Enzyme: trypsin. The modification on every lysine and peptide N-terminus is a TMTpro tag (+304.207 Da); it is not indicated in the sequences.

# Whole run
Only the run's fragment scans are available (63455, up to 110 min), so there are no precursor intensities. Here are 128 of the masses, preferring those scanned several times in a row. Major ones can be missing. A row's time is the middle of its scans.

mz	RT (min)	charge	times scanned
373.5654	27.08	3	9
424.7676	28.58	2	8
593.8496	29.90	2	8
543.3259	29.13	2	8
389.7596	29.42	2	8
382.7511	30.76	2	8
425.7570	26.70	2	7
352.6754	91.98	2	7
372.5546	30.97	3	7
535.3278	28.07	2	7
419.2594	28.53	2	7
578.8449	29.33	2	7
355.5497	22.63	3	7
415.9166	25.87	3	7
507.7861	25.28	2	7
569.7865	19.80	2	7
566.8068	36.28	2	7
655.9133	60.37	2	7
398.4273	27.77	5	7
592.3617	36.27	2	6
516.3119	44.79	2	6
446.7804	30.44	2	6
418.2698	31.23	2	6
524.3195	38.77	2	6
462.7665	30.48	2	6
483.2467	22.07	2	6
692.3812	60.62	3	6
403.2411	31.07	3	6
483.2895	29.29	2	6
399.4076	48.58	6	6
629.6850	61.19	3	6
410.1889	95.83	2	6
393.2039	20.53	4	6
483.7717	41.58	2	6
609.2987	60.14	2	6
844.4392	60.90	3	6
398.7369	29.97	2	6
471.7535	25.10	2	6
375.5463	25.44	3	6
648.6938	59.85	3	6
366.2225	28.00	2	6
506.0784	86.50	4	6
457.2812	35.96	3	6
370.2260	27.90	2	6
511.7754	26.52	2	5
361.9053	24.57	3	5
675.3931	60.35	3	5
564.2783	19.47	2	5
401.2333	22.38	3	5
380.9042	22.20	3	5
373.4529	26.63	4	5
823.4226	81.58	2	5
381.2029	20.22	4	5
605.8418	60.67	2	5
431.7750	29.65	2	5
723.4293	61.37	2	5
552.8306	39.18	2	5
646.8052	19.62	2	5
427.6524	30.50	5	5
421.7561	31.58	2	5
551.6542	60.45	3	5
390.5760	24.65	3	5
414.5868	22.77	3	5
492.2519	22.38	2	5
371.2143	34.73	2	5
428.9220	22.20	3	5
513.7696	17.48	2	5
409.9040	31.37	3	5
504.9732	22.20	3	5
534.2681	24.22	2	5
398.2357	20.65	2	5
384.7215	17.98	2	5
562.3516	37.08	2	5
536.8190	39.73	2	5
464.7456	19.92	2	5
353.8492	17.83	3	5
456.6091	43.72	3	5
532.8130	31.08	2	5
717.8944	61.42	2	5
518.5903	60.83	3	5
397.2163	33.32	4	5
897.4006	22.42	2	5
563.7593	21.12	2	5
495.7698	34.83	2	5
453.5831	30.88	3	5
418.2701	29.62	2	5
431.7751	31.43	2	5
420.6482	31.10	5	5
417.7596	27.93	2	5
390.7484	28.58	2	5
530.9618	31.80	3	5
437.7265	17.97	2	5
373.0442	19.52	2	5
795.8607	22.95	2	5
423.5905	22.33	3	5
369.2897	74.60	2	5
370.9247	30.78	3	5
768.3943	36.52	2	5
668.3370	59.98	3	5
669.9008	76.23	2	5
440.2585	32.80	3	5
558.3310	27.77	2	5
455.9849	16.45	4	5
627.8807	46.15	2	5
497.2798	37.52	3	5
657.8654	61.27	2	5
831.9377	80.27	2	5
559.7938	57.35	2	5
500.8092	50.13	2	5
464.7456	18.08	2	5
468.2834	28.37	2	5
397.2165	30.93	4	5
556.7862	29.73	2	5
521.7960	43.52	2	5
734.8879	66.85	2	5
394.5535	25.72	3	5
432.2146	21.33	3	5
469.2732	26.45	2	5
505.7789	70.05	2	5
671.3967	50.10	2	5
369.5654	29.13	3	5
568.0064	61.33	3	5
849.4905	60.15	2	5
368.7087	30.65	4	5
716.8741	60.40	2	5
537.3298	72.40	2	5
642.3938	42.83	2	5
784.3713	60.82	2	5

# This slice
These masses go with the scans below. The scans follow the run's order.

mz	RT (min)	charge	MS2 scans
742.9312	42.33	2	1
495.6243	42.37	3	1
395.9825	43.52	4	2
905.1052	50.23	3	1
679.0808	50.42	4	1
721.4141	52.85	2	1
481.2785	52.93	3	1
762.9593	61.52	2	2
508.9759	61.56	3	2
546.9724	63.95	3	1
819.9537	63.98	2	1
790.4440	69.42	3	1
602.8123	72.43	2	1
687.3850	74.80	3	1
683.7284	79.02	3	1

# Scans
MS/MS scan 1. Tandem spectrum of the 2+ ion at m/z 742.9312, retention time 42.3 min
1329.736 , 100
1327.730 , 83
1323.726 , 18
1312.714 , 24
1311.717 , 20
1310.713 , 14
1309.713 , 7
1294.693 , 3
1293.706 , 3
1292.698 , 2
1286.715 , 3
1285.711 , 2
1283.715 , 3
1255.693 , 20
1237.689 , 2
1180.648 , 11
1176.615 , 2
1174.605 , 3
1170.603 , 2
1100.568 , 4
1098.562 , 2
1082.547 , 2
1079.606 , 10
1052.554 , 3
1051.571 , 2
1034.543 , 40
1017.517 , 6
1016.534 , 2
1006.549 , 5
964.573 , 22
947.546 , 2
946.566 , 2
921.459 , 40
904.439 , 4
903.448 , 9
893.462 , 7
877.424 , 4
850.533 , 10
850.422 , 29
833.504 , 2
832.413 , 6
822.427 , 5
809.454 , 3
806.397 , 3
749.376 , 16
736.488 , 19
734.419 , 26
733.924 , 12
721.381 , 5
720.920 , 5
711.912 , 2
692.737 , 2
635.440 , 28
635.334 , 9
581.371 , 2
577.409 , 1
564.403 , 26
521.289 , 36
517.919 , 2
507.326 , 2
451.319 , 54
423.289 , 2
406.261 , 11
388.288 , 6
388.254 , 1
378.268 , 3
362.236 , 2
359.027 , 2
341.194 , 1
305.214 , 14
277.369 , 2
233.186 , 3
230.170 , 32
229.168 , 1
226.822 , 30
Likeliest peptide: TDNNTALK (confidence 0.99)
Ions assigned: 451.319: y1 | 564.403: y2 | 635.440: y3 | 736.488: y4 | 850.533: y5 | 964.573: y6 | 1079.606: y7 | 406.261: b1 | 521.289: b2 | 635.334: b3 | 749.376: b4 | 850.422: b5 | 921.459: b6 | 1034.543: b7 | 833.504: y5-NH3 | 946.566: y6-H2O | 947.546: y6-NH3 | 832.413: b5-H2O | 903.448: b6-H2O | 904.439: b6-NH3 | 1016.534: b7-H2O | 1017.517: b7-NH3 | 378.268: a1 | 721.381: a4 | 822.427: a5 | 893.462: a6 | 1006.549: a7 | 733.924: prec-H2O^2+ | 734.419: prec-NH3^2+ | 305.214: intact tag

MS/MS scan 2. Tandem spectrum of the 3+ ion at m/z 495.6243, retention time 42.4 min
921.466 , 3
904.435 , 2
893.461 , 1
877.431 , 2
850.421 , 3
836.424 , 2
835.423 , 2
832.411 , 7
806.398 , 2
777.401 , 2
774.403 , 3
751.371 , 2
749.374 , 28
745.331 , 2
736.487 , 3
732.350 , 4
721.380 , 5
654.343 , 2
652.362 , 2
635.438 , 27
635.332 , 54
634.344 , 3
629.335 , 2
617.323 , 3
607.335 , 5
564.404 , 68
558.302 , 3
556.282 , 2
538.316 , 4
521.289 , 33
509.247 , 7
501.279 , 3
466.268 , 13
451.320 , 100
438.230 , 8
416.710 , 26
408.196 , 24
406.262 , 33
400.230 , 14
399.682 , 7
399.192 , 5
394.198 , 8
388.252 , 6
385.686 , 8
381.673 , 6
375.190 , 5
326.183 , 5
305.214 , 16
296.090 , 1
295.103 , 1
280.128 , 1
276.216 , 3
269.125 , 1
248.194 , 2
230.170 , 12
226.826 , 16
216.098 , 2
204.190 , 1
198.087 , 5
Same neutral mass as scan 1, at another charge and at about the same time. The peaks in common include that scan's b3, b4, b5, b6, y1, y2, y3 and y4.
Likeliest peptide: TDNNTALK (confidence 0.99)
Ions assigned: 451.320: y1 | 564.404: y2 | 635.438: y3 | 736.487: y4 | 406.262: b1 | 521.289: b2 | 635.332: b3 | 749.374: b4 | 850.421: b5 | 921.466: b6 | 617.323: b3-H2O | 732.350: b4-NH3 | 832.411: b5-H2O | 904.435: b6-NH3 | 607.335: a3 | 721.380: a4 | 893.461: a6 | 198.087: int. NT-H2O | 216.098: int. NT | 305.214: intact tag

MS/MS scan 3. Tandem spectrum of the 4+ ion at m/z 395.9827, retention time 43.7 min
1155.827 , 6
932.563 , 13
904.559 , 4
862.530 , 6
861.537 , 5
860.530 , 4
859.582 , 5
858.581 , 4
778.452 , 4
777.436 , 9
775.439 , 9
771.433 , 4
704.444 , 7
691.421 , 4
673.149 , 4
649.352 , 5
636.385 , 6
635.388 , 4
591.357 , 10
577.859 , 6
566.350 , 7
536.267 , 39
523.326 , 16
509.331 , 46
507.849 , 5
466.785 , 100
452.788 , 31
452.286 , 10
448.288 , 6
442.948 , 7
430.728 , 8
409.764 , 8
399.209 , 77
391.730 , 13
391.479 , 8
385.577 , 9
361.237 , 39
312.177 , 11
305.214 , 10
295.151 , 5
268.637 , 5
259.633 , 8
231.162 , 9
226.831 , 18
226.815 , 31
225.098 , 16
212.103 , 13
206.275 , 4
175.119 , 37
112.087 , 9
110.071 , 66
Likeliest peptide: RFLPNLHSHR (confidence 0.99)
Ions assigned: 175.119: y1 | 312.177: y2 | 399.209: y3 | 536.267: y4 | 268.637: y4^2+ | 649.352: y5 | 430.728: y7^2+ | 231.162: b1^2+ | 361.237: b3^2+ | 409.764: b4^2+ | 932.563: b5 | 466.785: b5^2+ | 523.326: b6^2+ | 295.151: y2-NH3 | 259.633: y4-H2O^2+ | 591.357: b2-NH3 | 704.444: b3-NH3 | 391.479: prec-H2O^4+ | 391.730: prec-NH3^4+ | 212.103: int. PN | 225.098: int. HS | 110.071: immonium H | 112.087: immonium R-NH3 | 305.214: intact tag

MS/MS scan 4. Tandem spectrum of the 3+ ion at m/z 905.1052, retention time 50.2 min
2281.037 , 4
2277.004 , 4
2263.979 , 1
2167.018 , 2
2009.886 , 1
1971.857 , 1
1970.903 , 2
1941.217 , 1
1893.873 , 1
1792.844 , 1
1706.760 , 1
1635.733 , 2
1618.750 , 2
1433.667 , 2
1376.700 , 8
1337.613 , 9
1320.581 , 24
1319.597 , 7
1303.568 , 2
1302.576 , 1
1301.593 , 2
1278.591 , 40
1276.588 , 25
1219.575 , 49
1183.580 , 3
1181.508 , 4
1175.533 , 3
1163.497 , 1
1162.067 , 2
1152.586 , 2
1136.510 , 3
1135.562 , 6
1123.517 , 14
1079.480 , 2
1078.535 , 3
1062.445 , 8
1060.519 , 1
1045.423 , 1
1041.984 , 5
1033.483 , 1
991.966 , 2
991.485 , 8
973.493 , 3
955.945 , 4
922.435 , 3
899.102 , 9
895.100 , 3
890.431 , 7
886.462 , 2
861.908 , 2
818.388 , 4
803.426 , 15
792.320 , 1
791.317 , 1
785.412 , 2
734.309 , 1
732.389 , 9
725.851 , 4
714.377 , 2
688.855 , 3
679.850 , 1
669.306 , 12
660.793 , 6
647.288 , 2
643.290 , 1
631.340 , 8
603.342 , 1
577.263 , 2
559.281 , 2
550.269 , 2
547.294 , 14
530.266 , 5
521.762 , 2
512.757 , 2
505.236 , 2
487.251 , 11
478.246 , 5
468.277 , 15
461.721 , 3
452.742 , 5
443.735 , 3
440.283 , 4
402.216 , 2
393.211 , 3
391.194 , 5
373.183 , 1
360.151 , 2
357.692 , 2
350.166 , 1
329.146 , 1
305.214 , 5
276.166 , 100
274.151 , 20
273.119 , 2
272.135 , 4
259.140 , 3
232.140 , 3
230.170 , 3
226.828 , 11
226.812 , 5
Likeliest peptide: YYTATSSGQLPSGSSPYDRDTR (confidence 0.99)
Ions assigned: 276.166: y2 | 391.194: y3 | 547.294: y4 | 274.151: y4^2+ | 922.435: y7 | 461.721: y7^2+ | 505.236: y8^2+ | 577.263: y10^2+ | 1337.613: y12 | 669.306: y12^2+ | 725.851: y13^2+ | 818.388: y15^2+ | 861.908: y16^2+ | 955.945: y18^2+ | 1041.984: y20^2+ | 1123.517: y21^2+ | 468.277: b1 | 631.340: b2 | 732.389: b3 | 803.426: b4 | 1078.535: b7 | 1135.562: b8 | 1376.700: b10 | 2167.018: b18 | 1162.067: b19^2+ | 1219.575: b20^2+ | 259.140: y2-NH3 | 373.183: y3-H2O | 530.266: y4-NH3 | 1079.480: y9-NH3 | 1319.597: y12-H2O | 1320.581: y12-NH3 | 660.793: y12-NH3^2+ | 1433.667: y13-NH3 | 1618.750: y15-NH3 | 1893.873: y18-NH3 | 1033.483: y20-NH3^2+ | 714.377: b3-H2O | 785.412: b4-H2O | 886.462: b5-H2O | 973.493: b6-H2O | 1060.519: b7-H2O | 440.283: a1 | 603.342: a2 | 899.102: prec-H2O^3+ | 272.135: int. DR | 273.119: int. SGQ | 329.146: int. PSGS | 360.151: int. SSGQ | 305.214: intact tag

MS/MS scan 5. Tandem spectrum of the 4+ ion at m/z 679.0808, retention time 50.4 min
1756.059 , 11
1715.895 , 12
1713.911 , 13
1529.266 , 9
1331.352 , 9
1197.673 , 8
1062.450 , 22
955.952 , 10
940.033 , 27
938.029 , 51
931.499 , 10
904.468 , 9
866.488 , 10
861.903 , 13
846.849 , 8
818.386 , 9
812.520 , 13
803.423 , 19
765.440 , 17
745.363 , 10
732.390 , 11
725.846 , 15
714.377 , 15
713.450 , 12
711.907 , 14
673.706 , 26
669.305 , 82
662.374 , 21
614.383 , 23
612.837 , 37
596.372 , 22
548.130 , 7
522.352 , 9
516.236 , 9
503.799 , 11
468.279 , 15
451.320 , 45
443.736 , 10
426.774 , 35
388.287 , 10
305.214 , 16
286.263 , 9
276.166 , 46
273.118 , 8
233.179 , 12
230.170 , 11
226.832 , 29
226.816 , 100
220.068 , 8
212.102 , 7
Same neutral mass as scan 4, at another charge and at about the same time. Shared peaks include scan 4's b1, b3, b4, y2, y12^2+, y13^2+, y15^2+ and y16^2+.
Likeliest peptide: YYTATSSGQLPSGSSPYDRDTR (confidence 0.90)
Ions assigned: 276.166: y2 | 669.305: y12^2+ | 725.846: y13^2+ | 818.386: y15^2+ | 861.903: y16^2+ | 468.279: b1 | 732.390: b3 | 803.423: b4 | 904.468: b5 | 714.377: b3-H2O | 273.118: int. SGQ | 305.214: intact tag

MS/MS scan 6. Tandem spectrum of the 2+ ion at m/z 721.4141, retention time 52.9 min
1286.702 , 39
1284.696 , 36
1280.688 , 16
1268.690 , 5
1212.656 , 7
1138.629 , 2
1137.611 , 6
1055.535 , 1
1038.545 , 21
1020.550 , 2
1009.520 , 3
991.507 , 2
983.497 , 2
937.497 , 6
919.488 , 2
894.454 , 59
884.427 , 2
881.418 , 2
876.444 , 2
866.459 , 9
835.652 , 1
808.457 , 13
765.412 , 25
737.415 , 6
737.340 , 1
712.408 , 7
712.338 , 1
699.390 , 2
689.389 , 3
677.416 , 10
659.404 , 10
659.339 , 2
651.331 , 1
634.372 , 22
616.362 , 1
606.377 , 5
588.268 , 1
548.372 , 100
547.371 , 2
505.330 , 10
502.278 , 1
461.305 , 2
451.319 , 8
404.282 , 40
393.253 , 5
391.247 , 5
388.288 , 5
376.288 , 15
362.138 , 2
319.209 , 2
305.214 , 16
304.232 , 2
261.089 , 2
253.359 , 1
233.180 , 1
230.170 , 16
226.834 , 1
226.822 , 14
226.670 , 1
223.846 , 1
Likeliest peptide: VTEMEPK (confidence 0.99)
Ions assigned: 451.319: y1 | 548.372: y2 | 677.416: y3 | 808.457: y4 | 937.497: y5 | 1038.545: y6 | 404.282: b1 | 505.330: b2 | 634.372: b3 | 765.412: b4 | 894.454: b5 | 991.507: b6 | 659.404: y3-H2O | 919.488: y5-H2O | 616.362: b3-H2O | 876.444: b5-H2O | 376.288: a1 | 606.377: a3 | 737.415: a4 | 866.459: a5 | 712.408: prec-H2O^2+ | 261.089: int. EM | 362.138: int. TEM | 305.214: intact tag

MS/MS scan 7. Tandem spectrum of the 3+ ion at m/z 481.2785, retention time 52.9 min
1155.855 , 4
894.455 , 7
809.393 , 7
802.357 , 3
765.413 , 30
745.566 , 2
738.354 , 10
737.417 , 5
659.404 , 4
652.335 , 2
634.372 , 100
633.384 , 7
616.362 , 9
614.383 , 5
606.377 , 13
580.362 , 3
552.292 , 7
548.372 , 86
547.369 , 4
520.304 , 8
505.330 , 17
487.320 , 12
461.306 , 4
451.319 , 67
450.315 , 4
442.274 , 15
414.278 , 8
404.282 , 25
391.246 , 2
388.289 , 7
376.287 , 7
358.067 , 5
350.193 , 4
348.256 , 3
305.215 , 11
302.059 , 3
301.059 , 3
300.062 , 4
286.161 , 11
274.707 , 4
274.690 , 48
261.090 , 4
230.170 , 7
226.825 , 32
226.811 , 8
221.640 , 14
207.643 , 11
The same neutral mass as scan 6, in a different charge state and at about the same time. Shared peaks include scan 6's b1, b2, b3, b4, b5, y1 and y2.
Likeliest peptide: VTEMEPK (confidence 0.98)
Ions assigned: 451.319: y1 | 548.372: y2 | 274.690: y2^2+ | 404.282: b1 | 505.330: b2 | 634.372: b3 | 765.413: b4 | 894.455: b5 | 659.404: y3-H2O | 487.320: b2-H2O | 616.362: b3-H2O | 376.287: a1 | 606.377: a3 | 737.417: a4 | 261.090: int. EM | 305.215: intact tag

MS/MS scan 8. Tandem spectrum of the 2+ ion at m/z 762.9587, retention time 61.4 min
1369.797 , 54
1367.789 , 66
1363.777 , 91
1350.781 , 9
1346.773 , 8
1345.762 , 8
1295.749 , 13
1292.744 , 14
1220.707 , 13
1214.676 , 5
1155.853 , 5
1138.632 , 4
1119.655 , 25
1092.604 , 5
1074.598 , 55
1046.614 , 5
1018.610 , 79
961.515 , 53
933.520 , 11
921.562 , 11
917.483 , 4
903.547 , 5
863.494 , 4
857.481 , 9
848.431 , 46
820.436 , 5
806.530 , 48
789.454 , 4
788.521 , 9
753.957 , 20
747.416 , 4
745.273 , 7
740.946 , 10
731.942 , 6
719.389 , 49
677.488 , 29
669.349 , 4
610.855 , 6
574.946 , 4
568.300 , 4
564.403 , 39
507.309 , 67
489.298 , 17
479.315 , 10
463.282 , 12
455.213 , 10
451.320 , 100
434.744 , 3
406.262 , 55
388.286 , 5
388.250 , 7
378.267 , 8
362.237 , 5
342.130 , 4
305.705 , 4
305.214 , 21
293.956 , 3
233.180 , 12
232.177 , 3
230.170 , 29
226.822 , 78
Likeliest peptide: TTPDELIK (confidence 0.99)
Ions assigned: 451.320: y1 | 564.403: y2 | 677.488: y3 | 806.530: y4 | 921.562: y5 | 1018.610: y6 | 1119.655: y7 | 406.262: b1 | 507.309: b2 | 719.389: b4 | 848.431: b5 | 961.515: b6 | 1074.598: b7 | 788.521: y4-H2O | 903.547: y5-H2O | 489.298: b2-H2O | 378.267: a1 | 479.315: a2 | 820.436: a5 | 933.520: a6 | 753.957: prec-H2O^2+ | 342.130: int. PDE | 455.213: int. PDEL | 568.300: int. PDELI | 305.214: intact tag

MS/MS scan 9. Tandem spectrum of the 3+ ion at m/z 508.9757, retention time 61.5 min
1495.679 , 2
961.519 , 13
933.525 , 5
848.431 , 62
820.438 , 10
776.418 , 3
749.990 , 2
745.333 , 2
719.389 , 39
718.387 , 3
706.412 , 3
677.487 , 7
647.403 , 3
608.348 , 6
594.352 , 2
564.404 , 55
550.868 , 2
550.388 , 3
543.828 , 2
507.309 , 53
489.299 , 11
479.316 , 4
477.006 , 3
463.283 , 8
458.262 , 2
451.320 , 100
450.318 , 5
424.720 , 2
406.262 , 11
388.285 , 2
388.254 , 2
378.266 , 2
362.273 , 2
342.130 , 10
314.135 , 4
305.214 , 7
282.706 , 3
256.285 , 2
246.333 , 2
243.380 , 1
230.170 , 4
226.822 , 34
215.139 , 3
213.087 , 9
Same neutral mass as scan 8, in a different charge state and at about the same time. Recurring here: that scan's b1, b2, b4, b5, b6, y1, y2 and y3.
Likeliest peptide: TTPDELIK (confidence 0.99)
Ions assigned: 451.320: y1 | 564.404: y2 | 282.706: y2^2+ | 677.487: y3 | 406.262: b1 | 507.309: b2 | 719.389: b4 | 848.431: b5 | 961.519: b6 | 489.299: b2-H2O | 378.266: a1 | 479.316: a2 | 820.438: a5 | 933.525: a6 | 213.087: int. PD | 314.135: int. TPD | 342.130: int. PDE | 305.214: intact tag

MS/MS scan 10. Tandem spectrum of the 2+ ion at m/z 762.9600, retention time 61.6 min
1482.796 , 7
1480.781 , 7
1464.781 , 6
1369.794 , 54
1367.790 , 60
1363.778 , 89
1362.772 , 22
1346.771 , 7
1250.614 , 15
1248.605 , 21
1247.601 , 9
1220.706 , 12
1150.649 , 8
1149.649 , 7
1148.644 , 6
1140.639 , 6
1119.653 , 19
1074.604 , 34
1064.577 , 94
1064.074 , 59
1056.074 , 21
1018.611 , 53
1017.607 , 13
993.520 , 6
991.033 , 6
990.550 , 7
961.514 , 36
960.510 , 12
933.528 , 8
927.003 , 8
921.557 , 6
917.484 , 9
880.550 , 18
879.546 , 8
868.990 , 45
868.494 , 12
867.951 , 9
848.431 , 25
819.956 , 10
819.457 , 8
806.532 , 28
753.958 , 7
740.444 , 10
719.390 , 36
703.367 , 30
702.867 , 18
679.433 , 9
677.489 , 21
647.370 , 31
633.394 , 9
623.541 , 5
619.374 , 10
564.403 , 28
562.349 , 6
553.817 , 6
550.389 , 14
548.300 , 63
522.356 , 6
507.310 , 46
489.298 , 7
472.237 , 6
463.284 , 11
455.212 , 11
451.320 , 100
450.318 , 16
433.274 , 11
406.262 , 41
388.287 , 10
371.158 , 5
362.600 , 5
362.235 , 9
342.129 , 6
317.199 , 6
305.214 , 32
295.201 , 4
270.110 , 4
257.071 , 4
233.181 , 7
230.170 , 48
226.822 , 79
Same neutral mass as scan 9, in a different charge state and at about the same time. The peaks in common include that scan's b1, b2, b4, b5, b6, y1, y2 and y3.
Likeliest peptide: TTPDELIK (confidence 0.99)
Ions assigned: 451.320: y1 | 564.403: y2 | 677.489: y3 | 806.532: y4 | 921.557: y5 | 1018.611: y6 | 1119.653: y7 | 406.262: b1 | 507.310: b2 | 719.390: b4 | 848.431: b5 | 961.514: b6 | 1074.604: b7 | 489.298: b2-H2O | 933.528: a6 | 753.958: prec-H2O^2+ | 342.129: int. PDE | 455.212: int. PDEL | 305.214: intact tag
Probable co-eluting peptide: QDVPSFRPGDTVEVK, charge 3, m/z 761.43; its peaks: 548.300: b2 | 550.389: y2 | 647.370: b3 | 679.433: y3 | 879.546: y5 | 1148.644: y8

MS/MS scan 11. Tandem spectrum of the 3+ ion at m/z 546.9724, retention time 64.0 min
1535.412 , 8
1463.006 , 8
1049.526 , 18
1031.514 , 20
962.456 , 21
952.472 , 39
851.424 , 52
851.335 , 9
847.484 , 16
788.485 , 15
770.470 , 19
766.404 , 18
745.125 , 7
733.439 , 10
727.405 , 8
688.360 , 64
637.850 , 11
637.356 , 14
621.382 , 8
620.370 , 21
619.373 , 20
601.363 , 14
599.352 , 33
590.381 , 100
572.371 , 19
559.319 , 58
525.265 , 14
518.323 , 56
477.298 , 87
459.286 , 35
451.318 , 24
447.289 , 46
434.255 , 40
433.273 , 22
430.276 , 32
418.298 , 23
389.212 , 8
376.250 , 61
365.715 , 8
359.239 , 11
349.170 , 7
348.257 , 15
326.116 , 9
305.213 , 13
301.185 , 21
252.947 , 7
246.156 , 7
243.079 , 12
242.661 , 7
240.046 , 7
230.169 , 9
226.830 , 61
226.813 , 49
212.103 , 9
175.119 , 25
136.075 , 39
Likeliest peptide: ATLPTYEEAIAR (confidence 0.99)
Ions assigned: 175.119: y1 | 246.156: y2 | 359.239: y3 | 430.276: y4 | 559.319: y5 | 688.360: y6 | 851.424: y7 | 952.472: y8 | 1049.526: y9 | 525.265: y9^2+ | 376.250: b1 | 477.298: b2 | 590.381: b3 | 788.485: b5 | 1031.514: y9-H2O | 459.286: b2-H2O | 572.371: b3-H2O | 770.470: b5-H2O | 348.257: a1 | 136.075: immonium Y | 305.213: intact tag

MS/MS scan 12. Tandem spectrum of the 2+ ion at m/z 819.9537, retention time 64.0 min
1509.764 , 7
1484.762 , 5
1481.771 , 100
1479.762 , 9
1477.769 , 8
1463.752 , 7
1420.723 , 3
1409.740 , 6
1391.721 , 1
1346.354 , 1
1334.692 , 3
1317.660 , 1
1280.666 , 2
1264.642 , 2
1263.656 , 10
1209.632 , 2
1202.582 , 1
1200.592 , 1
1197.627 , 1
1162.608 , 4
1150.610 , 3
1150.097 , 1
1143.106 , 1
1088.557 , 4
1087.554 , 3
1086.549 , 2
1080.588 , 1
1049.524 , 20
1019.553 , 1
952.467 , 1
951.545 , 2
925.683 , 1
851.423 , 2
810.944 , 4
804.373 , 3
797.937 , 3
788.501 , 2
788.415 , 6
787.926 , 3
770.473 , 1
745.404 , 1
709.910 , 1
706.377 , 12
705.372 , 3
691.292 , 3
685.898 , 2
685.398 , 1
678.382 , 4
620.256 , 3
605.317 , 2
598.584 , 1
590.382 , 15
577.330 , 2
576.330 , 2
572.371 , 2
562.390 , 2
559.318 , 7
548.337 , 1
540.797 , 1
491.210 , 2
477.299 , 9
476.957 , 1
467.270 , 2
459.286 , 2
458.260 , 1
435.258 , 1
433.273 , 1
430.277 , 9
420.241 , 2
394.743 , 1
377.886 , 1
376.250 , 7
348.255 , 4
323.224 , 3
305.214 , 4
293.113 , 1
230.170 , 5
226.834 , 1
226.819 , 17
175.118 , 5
The same neutral mass as scan 11, at another charge and at about the same time. Shared peaks include scan 11's b2, b3, y1, y4, y5, y7, y8 and y9.
Likeliest peptide: ATLPTYEEAIAR (confidence 0.99)
Ions assigned: 175.118: y1 | 430.277: y4 | 559.318: y5 | 851.423: y7 | 952.467: y8 | 1049.524: y9 | 1162.608: y10 | 1263.656: y11 | 376.250: b1 | 477.299: b2 | 590.382: b3 | 951.545: b6 | 1080.588: b7 | 1209.632: b8 | 1280.666: b9 | 459.286: b2-H2O | 572.371: b3-H2O | 770.473: b5-H2O | 348.255: a1 | 562.390: a3 | 810.944: prec-H2O^2+ | 491.210: int. PTYE | 620.256: int. PTYEE | 691.292: int. PTYEEA | 305.214: intact tag

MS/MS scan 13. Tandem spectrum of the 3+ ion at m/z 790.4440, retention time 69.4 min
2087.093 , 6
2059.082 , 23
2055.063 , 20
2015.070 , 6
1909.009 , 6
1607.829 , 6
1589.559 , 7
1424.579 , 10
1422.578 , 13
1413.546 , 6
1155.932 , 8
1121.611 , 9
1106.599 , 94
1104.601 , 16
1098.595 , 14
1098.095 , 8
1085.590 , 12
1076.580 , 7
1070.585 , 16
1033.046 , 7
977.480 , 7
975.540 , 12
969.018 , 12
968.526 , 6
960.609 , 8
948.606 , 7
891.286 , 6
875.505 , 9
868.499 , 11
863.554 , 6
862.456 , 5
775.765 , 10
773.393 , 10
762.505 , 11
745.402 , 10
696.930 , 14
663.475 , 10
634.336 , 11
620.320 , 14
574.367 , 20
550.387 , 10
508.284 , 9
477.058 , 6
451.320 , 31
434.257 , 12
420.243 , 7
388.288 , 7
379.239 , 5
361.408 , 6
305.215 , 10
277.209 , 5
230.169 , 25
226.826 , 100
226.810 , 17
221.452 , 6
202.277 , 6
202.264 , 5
Likeliest peptide: EADLEDRIYPTPLTK (confidence 0.99)
Ions assigned: 451.320: y1 | 762.505: y4 | 863.554: y5 | 960.609: y6 | 696.930: y9^2+ | 875.505: y12^2+ | 968.526: y14^2+ | 434.257: b1 | 620.320: b3 | 862.456: b5 | 977.480: b6 | 1607.829: b11 | 305.215: intact tag

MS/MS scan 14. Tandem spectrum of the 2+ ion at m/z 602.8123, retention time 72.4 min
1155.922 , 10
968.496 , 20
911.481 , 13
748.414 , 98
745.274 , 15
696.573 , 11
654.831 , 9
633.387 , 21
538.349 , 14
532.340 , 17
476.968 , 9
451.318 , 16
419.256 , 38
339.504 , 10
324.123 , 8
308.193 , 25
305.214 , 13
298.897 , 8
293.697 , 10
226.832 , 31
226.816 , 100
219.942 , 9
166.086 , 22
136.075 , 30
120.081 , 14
Likeliest peptide: NLTDYGAF (confidence 0.50) / NITDYGAF (confidence 0.50)
The I/L forms fit the peaks equally well.
Ions assigned, taking the likeliest candidate: 166.086: y1 | 419.256: b1 | 532.340: b2 | 633.387: b3 | 748.414: b4 | 911.481: b5 | 968.496: b6 | 120.081: immonium F | 136.075: immonium Y | 305.214: intact tag

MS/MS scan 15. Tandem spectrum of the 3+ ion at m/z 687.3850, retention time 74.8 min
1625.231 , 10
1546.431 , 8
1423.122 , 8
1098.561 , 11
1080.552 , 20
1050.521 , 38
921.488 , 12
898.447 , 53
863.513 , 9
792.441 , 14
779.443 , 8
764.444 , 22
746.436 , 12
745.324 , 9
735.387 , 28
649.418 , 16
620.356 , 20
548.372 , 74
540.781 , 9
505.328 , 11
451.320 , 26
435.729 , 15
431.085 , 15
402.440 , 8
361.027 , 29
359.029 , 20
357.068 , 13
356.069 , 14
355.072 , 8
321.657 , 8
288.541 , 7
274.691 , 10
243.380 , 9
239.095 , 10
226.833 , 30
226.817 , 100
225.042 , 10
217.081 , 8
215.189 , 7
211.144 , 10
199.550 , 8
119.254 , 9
Likeliest peptide: SLDN[Deamidated]YISVVDTPK (confidence 0.99)
Ions assigned: 451.320: y1 | 548.372: y2 | 274.691: y2^2+ | 649.418: y3 | 764.444: y4 | 863.513: y5 | 505.328: b2 | 620.356: b3 | 735.387: b4 | 898.447: b5 | 1098.561: b7 | 746.436: y4-H2O | 1080.552: b7-H2O | 217.081: int. DT

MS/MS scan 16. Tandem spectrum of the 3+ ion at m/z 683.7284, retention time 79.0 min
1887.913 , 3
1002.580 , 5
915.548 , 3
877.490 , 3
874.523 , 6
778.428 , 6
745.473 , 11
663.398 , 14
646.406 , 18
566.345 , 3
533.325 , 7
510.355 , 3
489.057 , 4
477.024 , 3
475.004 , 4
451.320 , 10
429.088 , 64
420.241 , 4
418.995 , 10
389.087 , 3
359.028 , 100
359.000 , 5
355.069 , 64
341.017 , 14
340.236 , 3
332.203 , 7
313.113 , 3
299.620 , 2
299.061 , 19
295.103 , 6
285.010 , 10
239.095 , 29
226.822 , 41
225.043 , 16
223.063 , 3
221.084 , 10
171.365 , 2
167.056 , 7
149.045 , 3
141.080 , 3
Likeliest peptide: DIIVEQLGVDPDK (confidence 0.99)
Ions assigned: 451.320: y1 | 566.345: y2 | 663.398: y3 | 332.203: y3^2+ | 778.428: y4 | 877.490: y5 | 420.241: b1 | 533.325: b2 | 646.406: b3 | 745.473: b4 | 874.523: b5 | 1002.580: b6

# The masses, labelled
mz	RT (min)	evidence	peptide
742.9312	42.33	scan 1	TDNNTALK
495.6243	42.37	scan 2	TDNNTALK
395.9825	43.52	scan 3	RFLPNLHSHR
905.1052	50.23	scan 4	YYTATSSGQLPSGSSPYDRDTR
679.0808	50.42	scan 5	YYTATSSGQLPSGSSPYDRDTR
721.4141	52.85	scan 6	VTEMEPK
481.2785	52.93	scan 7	VTEMEPK
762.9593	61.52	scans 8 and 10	TTPDELIK
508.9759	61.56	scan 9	TTPDELIK
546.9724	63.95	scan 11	ATLPTYEEAIAR
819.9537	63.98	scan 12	ATLPTYEEAIAR
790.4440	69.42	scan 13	EADLEDRIYPTPLTK
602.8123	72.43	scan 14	NLTDYGAF (I or L uncertain)
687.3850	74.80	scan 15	SLDN[Deamidated]YISVVDTPK
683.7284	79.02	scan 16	DIIVEQLGVDPDK